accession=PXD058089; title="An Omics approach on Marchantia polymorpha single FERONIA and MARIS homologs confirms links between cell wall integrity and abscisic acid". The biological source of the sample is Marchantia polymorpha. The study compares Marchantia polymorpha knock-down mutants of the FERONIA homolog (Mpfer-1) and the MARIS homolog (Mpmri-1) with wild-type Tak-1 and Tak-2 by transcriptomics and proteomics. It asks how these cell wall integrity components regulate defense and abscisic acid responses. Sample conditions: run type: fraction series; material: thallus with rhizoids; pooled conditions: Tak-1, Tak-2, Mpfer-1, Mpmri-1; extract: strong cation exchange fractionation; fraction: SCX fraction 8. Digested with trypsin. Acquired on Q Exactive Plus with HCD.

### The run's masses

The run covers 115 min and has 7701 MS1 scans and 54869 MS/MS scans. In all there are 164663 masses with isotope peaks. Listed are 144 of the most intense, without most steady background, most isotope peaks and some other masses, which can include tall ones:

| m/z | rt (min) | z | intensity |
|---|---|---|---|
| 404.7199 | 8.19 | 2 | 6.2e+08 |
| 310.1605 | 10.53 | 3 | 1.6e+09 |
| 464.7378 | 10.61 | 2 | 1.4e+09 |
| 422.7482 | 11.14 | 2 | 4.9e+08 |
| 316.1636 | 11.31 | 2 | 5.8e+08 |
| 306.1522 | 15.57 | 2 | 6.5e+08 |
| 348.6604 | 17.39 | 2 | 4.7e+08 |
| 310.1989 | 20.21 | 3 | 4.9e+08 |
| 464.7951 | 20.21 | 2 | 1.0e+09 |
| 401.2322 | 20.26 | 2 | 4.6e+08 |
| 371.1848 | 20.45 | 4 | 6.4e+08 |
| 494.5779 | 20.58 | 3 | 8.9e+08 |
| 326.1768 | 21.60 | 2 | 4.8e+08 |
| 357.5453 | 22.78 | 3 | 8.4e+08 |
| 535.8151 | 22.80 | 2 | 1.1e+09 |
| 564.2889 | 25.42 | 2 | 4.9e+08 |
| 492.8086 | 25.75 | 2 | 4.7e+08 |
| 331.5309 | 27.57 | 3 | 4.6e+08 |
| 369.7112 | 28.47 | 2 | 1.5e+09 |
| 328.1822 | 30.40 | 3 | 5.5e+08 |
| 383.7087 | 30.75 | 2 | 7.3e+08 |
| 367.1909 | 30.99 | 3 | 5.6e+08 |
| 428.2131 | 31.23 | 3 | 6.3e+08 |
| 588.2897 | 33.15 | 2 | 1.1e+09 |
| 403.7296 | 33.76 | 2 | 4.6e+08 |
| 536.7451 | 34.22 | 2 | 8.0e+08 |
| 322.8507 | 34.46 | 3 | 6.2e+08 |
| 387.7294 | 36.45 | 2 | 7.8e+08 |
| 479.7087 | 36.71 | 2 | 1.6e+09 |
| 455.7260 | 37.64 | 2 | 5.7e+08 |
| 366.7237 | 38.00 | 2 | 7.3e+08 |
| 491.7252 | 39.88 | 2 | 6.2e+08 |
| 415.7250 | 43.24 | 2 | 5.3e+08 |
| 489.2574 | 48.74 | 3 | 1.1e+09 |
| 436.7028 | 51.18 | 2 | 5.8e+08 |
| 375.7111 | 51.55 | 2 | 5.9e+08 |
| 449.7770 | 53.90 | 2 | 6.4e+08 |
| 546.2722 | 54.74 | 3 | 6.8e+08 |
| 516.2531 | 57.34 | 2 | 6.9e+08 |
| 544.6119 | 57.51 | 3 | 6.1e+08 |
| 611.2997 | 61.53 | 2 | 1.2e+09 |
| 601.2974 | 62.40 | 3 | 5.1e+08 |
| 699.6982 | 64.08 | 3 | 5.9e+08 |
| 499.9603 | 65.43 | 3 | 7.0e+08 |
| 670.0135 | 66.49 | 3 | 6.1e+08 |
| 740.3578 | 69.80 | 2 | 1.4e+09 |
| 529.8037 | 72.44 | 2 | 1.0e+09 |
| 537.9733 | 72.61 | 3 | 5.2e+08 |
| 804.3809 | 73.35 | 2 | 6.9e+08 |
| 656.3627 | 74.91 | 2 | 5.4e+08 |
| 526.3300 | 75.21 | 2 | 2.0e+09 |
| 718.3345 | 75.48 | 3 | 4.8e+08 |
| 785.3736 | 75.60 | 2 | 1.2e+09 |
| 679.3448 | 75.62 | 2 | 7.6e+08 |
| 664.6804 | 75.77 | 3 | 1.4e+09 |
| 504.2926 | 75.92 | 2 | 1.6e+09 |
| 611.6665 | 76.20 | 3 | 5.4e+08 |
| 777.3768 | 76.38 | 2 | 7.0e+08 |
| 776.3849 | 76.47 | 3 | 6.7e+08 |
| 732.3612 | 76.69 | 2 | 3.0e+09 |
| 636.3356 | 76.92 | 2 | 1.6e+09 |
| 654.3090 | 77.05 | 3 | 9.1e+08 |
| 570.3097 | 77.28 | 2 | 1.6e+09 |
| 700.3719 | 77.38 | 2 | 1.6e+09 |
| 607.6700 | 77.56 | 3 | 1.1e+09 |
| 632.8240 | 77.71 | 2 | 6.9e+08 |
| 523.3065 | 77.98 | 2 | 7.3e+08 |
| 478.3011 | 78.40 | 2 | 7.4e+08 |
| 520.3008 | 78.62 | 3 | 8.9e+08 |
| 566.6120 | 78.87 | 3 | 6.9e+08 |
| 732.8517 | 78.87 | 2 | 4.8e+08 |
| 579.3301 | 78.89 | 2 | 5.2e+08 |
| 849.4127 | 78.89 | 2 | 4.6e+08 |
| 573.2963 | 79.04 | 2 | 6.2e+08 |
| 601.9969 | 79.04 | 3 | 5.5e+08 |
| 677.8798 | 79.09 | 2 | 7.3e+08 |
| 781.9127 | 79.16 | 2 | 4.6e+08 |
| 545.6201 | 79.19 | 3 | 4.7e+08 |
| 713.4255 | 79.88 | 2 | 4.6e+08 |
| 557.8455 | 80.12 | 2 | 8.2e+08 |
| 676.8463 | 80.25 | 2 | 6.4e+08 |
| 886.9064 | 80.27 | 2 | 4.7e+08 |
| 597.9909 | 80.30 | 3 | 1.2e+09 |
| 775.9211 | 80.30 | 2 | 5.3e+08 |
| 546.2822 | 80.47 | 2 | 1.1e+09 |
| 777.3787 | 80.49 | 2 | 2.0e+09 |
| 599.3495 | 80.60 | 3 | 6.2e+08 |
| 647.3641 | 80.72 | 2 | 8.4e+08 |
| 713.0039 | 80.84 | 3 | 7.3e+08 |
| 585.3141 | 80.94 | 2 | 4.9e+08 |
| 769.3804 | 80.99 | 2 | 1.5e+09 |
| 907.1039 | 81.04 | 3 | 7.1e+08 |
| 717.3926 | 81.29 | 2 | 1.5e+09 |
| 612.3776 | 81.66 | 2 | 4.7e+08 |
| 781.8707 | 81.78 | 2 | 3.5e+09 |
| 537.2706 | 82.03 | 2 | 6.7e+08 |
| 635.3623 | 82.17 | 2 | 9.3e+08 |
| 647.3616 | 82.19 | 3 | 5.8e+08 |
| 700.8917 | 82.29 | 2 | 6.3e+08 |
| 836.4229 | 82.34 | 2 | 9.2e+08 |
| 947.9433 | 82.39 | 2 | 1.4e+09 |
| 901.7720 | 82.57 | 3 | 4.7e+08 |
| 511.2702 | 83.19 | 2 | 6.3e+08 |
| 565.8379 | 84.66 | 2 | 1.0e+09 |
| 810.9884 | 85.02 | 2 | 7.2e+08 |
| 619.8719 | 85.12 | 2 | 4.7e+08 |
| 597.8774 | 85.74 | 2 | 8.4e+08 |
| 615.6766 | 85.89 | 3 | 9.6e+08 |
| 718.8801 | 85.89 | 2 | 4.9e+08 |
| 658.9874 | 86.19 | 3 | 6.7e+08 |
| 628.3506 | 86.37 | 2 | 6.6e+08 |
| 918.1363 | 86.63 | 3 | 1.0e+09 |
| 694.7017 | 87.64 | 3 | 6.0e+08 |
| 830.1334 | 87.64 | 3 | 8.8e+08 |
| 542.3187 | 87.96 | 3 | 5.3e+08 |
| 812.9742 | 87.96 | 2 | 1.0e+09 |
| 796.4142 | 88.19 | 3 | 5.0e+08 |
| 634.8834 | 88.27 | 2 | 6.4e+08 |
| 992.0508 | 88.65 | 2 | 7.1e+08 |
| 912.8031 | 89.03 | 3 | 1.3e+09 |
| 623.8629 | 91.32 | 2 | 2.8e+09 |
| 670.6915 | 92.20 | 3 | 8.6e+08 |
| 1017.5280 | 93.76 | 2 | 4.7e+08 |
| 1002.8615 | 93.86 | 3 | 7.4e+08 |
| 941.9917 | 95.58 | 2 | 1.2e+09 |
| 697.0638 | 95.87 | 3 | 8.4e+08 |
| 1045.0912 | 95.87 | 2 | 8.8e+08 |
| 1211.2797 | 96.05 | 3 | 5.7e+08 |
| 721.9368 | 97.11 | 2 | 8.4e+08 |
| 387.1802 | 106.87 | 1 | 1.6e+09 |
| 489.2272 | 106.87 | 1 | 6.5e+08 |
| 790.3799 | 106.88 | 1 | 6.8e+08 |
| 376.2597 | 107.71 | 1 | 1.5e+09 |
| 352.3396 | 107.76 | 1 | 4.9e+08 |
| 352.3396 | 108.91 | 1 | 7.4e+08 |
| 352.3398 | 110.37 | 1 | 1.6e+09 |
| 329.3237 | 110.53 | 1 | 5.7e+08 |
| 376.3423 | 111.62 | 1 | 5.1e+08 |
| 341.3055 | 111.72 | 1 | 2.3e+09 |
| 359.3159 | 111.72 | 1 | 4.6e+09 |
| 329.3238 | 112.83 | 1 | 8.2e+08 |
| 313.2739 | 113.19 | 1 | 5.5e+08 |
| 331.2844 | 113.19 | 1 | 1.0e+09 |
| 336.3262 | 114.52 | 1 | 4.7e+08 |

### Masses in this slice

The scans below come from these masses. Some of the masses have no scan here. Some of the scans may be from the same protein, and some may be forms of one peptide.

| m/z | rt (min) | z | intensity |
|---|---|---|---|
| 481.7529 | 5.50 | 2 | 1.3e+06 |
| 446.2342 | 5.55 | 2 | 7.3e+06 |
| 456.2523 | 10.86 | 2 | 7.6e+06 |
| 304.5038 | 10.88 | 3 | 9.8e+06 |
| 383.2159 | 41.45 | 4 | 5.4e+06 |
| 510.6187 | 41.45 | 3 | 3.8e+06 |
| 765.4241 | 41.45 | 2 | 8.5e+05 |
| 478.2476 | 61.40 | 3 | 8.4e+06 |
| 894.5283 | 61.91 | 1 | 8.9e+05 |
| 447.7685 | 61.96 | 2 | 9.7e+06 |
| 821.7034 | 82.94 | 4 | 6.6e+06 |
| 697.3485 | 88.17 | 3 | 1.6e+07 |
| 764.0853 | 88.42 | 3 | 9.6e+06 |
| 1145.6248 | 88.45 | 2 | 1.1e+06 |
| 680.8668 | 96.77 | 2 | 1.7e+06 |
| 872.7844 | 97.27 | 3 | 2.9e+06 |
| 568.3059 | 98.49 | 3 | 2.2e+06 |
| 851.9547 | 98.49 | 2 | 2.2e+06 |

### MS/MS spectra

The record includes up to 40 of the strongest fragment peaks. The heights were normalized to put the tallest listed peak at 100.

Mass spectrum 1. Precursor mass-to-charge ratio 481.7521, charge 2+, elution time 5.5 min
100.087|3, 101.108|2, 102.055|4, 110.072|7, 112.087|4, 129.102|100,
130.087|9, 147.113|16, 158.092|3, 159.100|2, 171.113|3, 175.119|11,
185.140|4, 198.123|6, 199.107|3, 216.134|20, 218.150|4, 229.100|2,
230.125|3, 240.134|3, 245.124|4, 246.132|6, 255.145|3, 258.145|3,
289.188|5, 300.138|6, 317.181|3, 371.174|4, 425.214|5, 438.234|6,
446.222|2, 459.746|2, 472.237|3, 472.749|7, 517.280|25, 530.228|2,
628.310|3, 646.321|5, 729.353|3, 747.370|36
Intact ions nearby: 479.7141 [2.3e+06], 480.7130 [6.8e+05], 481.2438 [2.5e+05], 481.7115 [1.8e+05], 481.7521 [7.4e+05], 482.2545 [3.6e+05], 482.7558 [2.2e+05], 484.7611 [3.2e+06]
Assignment: SKTEPMAAK
Estimated probability: 99%
Other possibilities: none
Source protein: Rieske-like [2Fe-2S] domain-containing protein (Mp_1g27800, A0AAF6AUZ5)
Interpreted peaks:
imm. K: 101.11
imm. E: 102.06
y1-18: 129.10
y1-17: 130.09
y1: 147.11
b2-18: 198.12
b2-17: 199.11
b2: 216.13
y2: 218.15
internal PM: 229.10
y3: 289.19
internal PMA: 300.14
b3: 317.18
internal PMAA: 371.17
y8^2: 438.23
b4: 446.22
prec-18^2: 472.75
y5: 517.28
y6-18: 628.31
y6: 646.32
y7-18: 729.35
y7: 747.37

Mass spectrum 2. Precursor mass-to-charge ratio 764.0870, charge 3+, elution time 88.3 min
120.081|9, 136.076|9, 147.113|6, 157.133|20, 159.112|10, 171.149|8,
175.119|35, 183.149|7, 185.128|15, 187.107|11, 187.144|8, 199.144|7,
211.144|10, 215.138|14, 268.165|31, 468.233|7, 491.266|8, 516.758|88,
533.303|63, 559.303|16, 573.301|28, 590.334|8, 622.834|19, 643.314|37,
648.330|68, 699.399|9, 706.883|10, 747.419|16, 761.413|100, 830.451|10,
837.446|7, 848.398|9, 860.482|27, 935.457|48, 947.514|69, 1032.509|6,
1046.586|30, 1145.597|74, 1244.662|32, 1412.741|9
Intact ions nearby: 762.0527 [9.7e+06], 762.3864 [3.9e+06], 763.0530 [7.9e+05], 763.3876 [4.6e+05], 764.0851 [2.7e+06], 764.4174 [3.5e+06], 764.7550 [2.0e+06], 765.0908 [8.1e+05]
Assignment: AIANALHDEPIVVSVLDGSTIR
Estimated probability: 99%
Other possibilities: none
Source protein: EF-hand domain-containing protein (AXG93_2953s1030, A0A176WMY0)
Interpreted peaks:
a2: 157.13
internal VS-28: 159.11
internal VV-28: 171.15
y1: 175.12
internal PI-28: 183.15
b2: 185.13
internal VS: 187.11
internal TI-28: 187.14
internal VV: 199.14
internal PI: 211.14
internal TI: 215.14
b9^2: 468.23
b10^2: 516.76
y5: 533.30
b11^2: 573.30
b12^2: 622.83
y6: 648.33
b14-18^2: 706.88
y7: 761.41
y8: 860.48
b9: 935.46
y9: 947.51
b10: 1032.51
y10: 1046.59
b11: 1145.60
b12: 1244.66
b14-18: 1412.74

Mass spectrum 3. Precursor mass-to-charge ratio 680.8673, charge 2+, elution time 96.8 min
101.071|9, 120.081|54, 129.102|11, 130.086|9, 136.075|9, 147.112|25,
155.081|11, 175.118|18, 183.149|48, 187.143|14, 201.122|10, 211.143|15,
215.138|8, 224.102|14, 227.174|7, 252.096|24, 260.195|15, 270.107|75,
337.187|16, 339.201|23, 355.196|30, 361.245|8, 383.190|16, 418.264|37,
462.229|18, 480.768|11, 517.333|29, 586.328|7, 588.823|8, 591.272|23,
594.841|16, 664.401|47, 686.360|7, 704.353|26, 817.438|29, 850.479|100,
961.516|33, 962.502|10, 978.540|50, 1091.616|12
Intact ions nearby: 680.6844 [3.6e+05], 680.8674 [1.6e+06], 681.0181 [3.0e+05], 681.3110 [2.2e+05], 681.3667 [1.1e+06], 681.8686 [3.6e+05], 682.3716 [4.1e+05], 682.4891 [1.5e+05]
Assignment: DGPLQWFVGTLK
Estimated probability: 99%
Other possibilities: none
Source protein: Rieske-like [2Fe-2S] domain-containing protein (Mp_1g27800, A0AAF6AUZ5)
Interpreted peaks:
imm. Q: 101.07
imm. F: 120.08
y1-18: 129.10
y1-17: 130.09
y1: 147.11
internal GP: 155.08
internal PL-28: 183.15
internal TL-28: 187.14
internal PL: 211.14
internal TL: 215.14
b3-18: 252.10
y2: 260.20
b3: 270.11
internal PLQ: 339.20
a4: 355.20
y3: 361.25
b4: 383.19
y4: 418.26
y8-18^2: 480.77
y5: 517.33
y10-17^2: 586.33
y10^2: 594.84
y6: 664.40
y7: 850.48
y8-17: 961.52
y8: 978.54
y9: 1091.62

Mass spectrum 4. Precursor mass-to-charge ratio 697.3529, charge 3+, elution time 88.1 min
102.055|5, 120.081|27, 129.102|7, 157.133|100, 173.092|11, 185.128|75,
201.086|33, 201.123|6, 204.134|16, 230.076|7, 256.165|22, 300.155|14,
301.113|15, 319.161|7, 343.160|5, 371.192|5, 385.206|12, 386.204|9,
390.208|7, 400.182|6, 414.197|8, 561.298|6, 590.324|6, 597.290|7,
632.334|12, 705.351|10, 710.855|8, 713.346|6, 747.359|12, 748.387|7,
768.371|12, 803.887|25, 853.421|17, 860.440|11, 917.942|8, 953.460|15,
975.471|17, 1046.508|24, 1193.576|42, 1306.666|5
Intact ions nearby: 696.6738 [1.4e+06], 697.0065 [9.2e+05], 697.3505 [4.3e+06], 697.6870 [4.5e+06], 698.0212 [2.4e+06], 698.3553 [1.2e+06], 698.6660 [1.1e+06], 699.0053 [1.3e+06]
Assignment: ALAEVADNIFADLDANKDGK
Estimated probability: 99%
Other possibilities: none
Source protein: EF-hand domain-containing protein (AXG93_2953s1030, A0A176WMY0)
Interpreted peaks:
imm. E: 102.06
imm. F: 120.08
y1-18: 129.10
a2: 157.13
internal AE-28: 173.09
b2: 185.13
internal AE: 201.09
y2: 204.13
internal DN: 230.08
b3: 256.17
internal AEV: 300.16
internal ADN: 301.11
y3: 319.16
internal DNI: 343.16
internal AEVA: 371.19
b4: 385.21
internal VADN: 400.18
internal ADNI: 414.20
y5: 561.30
y11^2: 597.29
y6: 632.33
y13^2: 710.86
y7: 747.36
y14^2: 768.37
y15^2: 803.89
y16^2: 853.42
y8: 860.44
y17^2: 917.94
y18^2: 953.46
y9: 975.47
y10: 1046.51
y11: 1193.58
y12: 1306.67

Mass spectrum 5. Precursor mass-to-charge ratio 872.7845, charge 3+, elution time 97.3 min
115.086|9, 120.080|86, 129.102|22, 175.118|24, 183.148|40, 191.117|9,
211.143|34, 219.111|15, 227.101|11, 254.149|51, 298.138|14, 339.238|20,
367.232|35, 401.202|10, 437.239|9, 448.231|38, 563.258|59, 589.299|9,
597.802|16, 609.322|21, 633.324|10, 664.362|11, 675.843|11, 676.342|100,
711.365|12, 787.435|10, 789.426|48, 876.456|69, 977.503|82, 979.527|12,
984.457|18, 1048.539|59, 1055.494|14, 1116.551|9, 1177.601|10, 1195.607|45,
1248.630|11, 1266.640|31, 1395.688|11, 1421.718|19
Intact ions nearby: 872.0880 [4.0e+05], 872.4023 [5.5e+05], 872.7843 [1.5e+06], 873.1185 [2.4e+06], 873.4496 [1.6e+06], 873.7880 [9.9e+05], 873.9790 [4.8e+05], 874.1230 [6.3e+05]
Assignment: GVPLPEATTLNQEAFATSLIDC(+57.02)LR
Estimated probability: 99%
Other possibilities: none
Source protein: EF-hand domain-containing protein (AXG93_2953s1030, A0A176WMY0)
Interpreted peaks:
imm. F: 120.08
a2: 129.10
y1: 175.12
internal PL-28: 183.15
internal AF-28: 191.12
internal PL: 211.14
internal AF: 219.11
internal PE: 227.10
b3: 254.15
internal PEA: 298.14
a4: 339.24
b4: 367.23
internal PLPE: 437.24
y3: 448.23
y4: 563.26
y10-18^2: 589.30
internal PLPEAT: 609.32
b7: 664.36
y5: 676.34
y6: 789.43
y7: 876.46
y8: 977.50
y9: 1048.54
y20-18^2: 1116.55
y10-18: 1177.60
y10: 1195.61
y11-18: 1248.63
y11: 1266.64
y12: 1395.69
b14: 1421.72

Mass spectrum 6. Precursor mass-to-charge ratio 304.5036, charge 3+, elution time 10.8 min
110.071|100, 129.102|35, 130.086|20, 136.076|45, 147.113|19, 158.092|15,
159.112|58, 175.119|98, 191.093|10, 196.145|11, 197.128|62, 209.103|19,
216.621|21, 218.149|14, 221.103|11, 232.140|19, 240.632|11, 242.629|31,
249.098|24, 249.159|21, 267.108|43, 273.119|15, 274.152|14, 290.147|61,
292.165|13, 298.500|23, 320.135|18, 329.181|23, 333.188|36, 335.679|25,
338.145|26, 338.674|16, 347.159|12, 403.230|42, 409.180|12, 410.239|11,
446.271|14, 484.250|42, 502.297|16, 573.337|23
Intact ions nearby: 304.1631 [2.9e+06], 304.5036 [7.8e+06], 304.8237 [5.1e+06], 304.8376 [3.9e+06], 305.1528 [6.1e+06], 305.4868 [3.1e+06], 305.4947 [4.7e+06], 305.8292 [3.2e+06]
Assignment: QLSVHEAK
Estimated probability: 99%
Other possibilities: none
Source protein: dynamin GTPase (AXG93_1838s1110, A0A176WGT2)
Interpreted peaks:
imm. H: 110.07
y1-18: 129.10
y1-17: 130.09
y1: 147.11
y2: 218.15
y4^2: 242.63
b5-18^2: 274.15
y5^2: 292.17
prec-18^3: 298.50
internal HEA-18: 320.14
b3: 329.18
y6^2: 335.68
internal HEA: 338.15
b6-18^2: 338.67
b4-18: 410.24
y4: 484.25

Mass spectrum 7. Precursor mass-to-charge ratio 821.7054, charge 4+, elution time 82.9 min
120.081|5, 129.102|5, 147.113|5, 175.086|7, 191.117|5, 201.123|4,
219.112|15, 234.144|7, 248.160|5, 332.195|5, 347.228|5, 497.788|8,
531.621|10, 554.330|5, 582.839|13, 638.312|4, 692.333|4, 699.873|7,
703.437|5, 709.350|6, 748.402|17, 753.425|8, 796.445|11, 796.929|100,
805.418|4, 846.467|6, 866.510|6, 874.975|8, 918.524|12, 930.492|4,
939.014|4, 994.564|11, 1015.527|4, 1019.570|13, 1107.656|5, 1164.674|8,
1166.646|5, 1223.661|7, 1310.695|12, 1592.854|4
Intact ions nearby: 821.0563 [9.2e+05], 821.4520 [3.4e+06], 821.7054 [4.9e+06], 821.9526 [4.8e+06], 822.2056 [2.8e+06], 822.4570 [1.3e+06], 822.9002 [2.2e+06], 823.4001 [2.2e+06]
Assignment: SELRPAVLQLGLEQGVPPPSAKPEADELITK via the M+1 peak
Estimated probability: 90%
Other possibilities: none
Source protein: EF-hand domain-containing protein (AXG93_2953s1030, A0A176WMY0)
Interpreted peaks:
y1-18: 129.10
y1: 147.11
y2: 248.16
b9^2: 497.79
y15^3: 531.62
b10^2: 554.33
b11^2: 582.84
y13^2: 699.87
y14^2: 748.40
b7: 753.43
b15^2: 796.45
y15^2: 796.93
y16^2: 846.47
b8: 866.51
y17^2: 874.98
y18-17^2: 930.49
b9: 994.56
y9: 1015.53
b10: 1107.66
b11: 1164.67
y15: 1592.85

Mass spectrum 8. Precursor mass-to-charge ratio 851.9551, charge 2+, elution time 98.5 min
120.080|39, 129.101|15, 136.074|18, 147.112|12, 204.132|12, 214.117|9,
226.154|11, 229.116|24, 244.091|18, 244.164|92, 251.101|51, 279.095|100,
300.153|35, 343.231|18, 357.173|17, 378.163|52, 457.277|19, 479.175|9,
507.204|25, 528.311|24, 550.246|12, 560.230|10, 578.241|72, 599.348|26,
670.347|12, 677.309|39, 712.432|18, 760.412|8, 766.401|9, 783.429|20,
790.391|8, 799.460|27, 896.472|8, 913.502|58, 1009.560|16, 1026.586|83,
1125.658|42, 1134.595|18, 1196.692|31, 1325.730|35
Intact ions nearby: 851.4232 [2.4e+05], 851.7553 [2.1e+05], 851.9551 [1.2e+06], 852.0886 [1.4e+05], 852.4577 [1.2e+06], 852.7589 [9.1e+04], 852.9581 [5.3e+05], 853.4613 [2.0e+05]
Assignment: DYVEAVLNSLAANVPK
Estimated probability: 99%
Other possibilities: none
Source protein: dynamin GTPase (AXG93_1838s1110, A0A176WGT2)
Interpreted peaks:
y1-18: 129.10
imm. Y: 136.07
y1: 147.11
internal NV: 214.12
y2-18: 226.15
internal VE: 229.12
y2: 244.16
a2: 251.10
b2: 279.10
internal VEA: 300.15
y3: 343.23
b3: 378.16
y4: 457.28
b4: 507.20
y5: 528.31
a5: 550.25
b5-18: 560.23
b5: 578.24
y6: 599.35
b6: 677.31
y7: 712.43
b7: 790.39
y8: 799.46
y9-17: 896.47
y9: 913.50
y10-17: 1009.56
y10: 1026.59
y11: 1125.66
y12: 1196.69
y13: 1325.73

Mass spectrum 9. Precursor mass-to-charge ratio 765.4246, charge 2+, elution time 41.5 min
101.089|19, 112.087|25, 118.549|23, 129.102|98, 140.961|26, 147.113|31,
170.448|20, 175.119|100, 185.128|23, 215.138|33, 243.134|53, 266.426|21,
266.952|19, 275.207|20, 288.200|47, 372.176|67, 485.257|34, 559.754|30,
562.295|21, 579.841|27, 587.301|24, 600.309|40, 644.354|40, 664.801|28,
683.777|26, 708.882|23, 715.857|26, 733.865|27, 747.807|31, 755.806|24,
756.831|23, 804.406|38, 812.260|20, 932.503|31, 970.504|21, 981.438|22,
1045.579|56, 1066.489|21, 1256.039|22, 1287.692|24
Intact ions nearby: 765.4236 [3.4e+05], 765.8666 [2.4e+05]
Assignment: IEELLKEDGEVKK
Estimated probability: 99%
Other possibilities: none
Source protein: dynamin GTPase (AXG93_1838s1110, A0A176WGT2)
Interpreted peaks:
y1-18: 129.10
y1: 147.11
a2: 215.14
b2: 243.13
y2: 275.21
b3: 372.18
b4: 485.26
y10^2: 579.84
y11^2: 644.35
y12^2: 708.88
y7: 804.41
y8: 932.50
b8: 970.50
y9: 1045.58
y11: 1287.69

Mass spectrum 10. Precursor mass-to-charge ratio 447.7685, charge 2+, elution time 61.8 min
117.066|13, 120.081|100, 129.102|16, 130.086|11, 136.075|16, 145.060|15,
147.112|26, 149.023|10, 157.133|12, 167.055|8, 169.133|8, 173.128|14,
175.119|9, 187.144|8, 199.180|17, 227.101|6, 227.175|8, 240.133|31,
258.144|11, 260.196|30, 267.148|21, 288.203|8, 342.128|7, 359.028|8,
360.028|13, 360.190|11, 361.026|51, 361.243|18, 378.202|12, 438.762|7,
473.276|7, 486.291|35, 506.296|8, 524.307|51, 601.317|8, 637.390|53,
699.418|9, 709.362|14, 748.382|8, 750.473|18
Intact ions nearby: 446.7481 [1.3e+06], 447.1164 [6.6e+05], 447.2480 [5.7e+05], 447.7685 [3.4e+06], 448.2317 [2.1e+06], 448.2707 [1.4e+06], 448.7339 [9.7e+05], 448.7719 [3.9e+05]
Assignment: GSLLYTIK
Estimated probability: 99%
Other possibilities: none
Source protein: Rieske-like [2Fe-2S] domain-containing protein (Mp_1g27800, A0AAF6AUZ5)
Interpreted peaks:
a2: 117.07
y1-18: 129.10
y1-17: 130.09
imm. Y: 136.08
b2: 145.06
y1: 147.11
internal LL-28: 199.18
internal LL: 227.18
b3-18: 240.13
b3: 258.14
y2: 260.20
internal LYT-18: 360.19
y3: 361.24
internal LYT: 378.20
prec-18^2: 438.76
y4-18: 506.30
y4: 524.31
y5: 637.39
y6: 750.47

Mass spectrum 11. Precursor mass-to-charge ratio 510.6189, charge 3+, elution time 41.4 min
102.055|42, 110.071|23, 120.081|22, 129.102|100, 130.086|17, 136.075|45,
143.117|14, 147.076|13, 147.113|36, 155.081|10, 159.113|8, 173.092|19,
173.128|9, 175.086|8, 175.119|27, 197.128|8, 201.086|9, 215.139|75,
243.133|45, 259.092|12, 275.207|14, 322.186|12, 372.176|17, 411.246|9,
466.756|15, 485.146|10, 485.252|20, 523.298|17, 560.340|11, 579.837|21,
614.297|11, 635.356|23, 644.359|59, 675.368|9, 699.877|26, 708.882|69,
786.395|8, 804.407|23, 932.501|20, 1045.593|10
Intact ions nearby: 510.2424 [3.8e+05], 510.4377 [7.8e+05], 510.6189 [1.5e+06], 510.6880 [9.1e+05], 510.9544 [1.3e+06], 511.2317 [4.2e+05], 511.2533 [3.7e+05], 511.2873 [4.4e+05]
Same neutral mass as scan 9, in a different charge state and at about the same time. Recurring here: scan 9's y1, y2, y7, y8, y9, y10^2, y11^2 and y12^2.
Assignment: IEELLKEDGEVKK
Estimated probability: 99%
Other possibilities: none
Source protein: dynamin GTPase (AXG93_1838s1110, A0A176WGT2)
Interpreted peaks:
imm. E: 102.06
y1-18: 129.10
y1-17: 130.09
y1: 147.11
a2: 215.14
b2: 243.13
internal EE: 259.09
y2: 275.21
b3: 372.18
y8^2: 466.76
y9^2: 523.30
y5: 560.34
y10^2: 579.84
y11-18^2: 635.36
y11^2: 644.36
y6: 675.37
y12-18^2: 699.88
y12^2: 708.88
y7-18: 786.40
y7: 804.41
y8: 932.50
y9: 1045.59

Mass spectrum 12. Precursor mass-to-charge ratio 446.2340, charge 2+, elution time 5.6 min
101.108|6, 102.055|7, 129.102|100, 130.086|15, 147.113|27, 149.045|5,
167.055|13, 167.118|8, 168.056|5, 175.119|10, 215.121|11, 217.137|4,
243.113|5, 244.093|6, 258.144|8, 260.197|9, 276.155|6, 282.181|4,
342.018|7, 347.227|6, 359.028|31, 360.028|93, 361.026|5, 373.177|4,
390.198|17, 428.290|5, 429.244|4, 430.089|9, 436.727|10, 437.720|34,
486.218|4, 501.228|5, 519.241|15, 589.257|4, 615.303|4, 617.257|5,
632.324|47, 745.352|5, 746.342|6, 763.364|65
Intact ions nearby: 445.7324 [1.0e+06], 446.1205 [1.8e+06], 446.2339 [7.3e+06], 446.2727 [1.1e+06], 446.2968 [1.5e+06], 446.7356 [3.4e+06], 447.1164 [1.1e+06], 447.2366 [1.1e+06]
Assignment: KMLENEK
Estimated probability: 99%
Other possibilities: none
Source protein: EF-hand domain-containing protein (AXG93_2953s1030, A0A176WMY0)
Interpreted peaks:
a1: 101.11
imm. E: 102.06
y1-18: 129.10
y1-17: 130.09
y1: 147.11
b2-17: 243.11
internal EN: 244.09
y2-18: 258.14
y2: 276.16
b6^2: 373.18
y3: 390.20
prec-17^2: 437.72
internal LENE: 486.22
y4-18: 501.23
y4: 519.24
y5-17: 615.30
y5: 632.32
b6: 745.35
y6-17: 746.34
y6: 763.36

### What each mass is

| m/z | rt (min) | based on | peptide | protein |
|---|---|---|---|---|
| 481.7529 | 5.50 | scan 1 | SKTEPMAAK | Rieske-like [2Fe-2S] domain-containing protein (A0AAF6AUZ5) |
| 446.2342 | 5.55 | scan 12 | KMLENEK | EF-hand domain-containing protein (A0A176WMY0) |
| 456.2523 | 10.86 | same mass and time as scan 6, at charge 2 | QLSVHEAK | dynamin GTPase (A0A176WGT2) |
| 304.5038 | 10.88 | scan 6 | QLSVHEAK | dynamin GTPase (A0A176WGT2) |
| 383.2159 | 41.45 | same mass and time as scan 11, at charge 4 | IEELLKEDGEVKK | dynamin GTPase (A0A176WGT2) |
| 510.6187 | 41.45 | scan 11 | IEELLKEDGEVKK | dynamin GTPase (A0A176WGT2) |
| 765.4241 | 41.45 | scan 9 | IEELLKEDGEVKK | dynamin GTPase (A0A176WGT2) |
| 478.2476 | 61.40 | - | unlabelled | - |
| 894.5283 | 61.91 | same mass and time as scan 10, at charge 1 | GSLLYTIK | Rieske-like [2Fe-2S] domain-containing protein (A0AAF6AUZ5) |
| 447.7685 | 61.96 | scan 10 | GSLLYTIK | Rieske-like [2Fe-2S] domain-containing protein (A0AAF6AUZ5) |
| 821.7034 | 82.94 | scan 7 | SELRPAVLQLGLEQGVPPPSAKPEADELITK via the M+1 peak | EF-hand domain-containing protein (A0A176WMY0) |
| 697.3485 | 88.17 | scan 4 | ALAEVADNIFADLDANKDGK | EF-hand domain-containing protein (A0A176WMY0) |
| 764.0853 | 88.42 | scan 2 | AIANALHDEPIVVSVLDGSTIR | EF-hand domain-containing protein (A0A176WMY0) |
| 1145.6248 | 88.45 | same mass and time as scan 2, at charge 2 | AIANALHDEPIVVSVLDGSTIR | EF-hand domain-containing protein (A0A176WMY0) |
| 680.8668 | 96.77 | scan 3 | DGPLQWFVGTLK | Rieske-like [2Fe-2S] domain-containing protein (A0AAF6AUZ5) |
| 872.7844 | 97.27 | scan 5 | GVPLPEATTLNQEAFATSLIDC(+57.02)LR | EF-hand domain-containing protein (A0A176WMY0) |
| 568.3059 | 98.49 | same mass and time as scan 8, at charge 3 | DYVEAVLNSLAANVPK | dynamin GTPase (A0A176WGT2) |
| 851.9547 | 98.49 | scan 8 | DYVEAVLNSLAANVPK | dynamin GTPase (A0A176WGT2) |

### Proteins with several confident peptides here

- Scans 1, 3 and 10: 3 peptides of Rieske-like [2Fe-2S] domain-containing protein (Mp_1g27800, A0AAF6AUZ5). These scans cover residues 179-186 and 235-255 of its 275 residues.
- Scans 2, 4, 5, 7 and 12: 5 peptides of EF-hand domain-containing protein (AXG93_2953s1030, A0A176WMY0). These scans cover residues 74-119, 150-180 and 234-260 of its 341 residues.
- Scans 6, 8, 9 and 11: 3 peptides of dynamin GTPase (AXG93_1838s1110, A0A176WGT2). These scans cover residues 775-790, 820-832 and 850-857 of its 955 residues.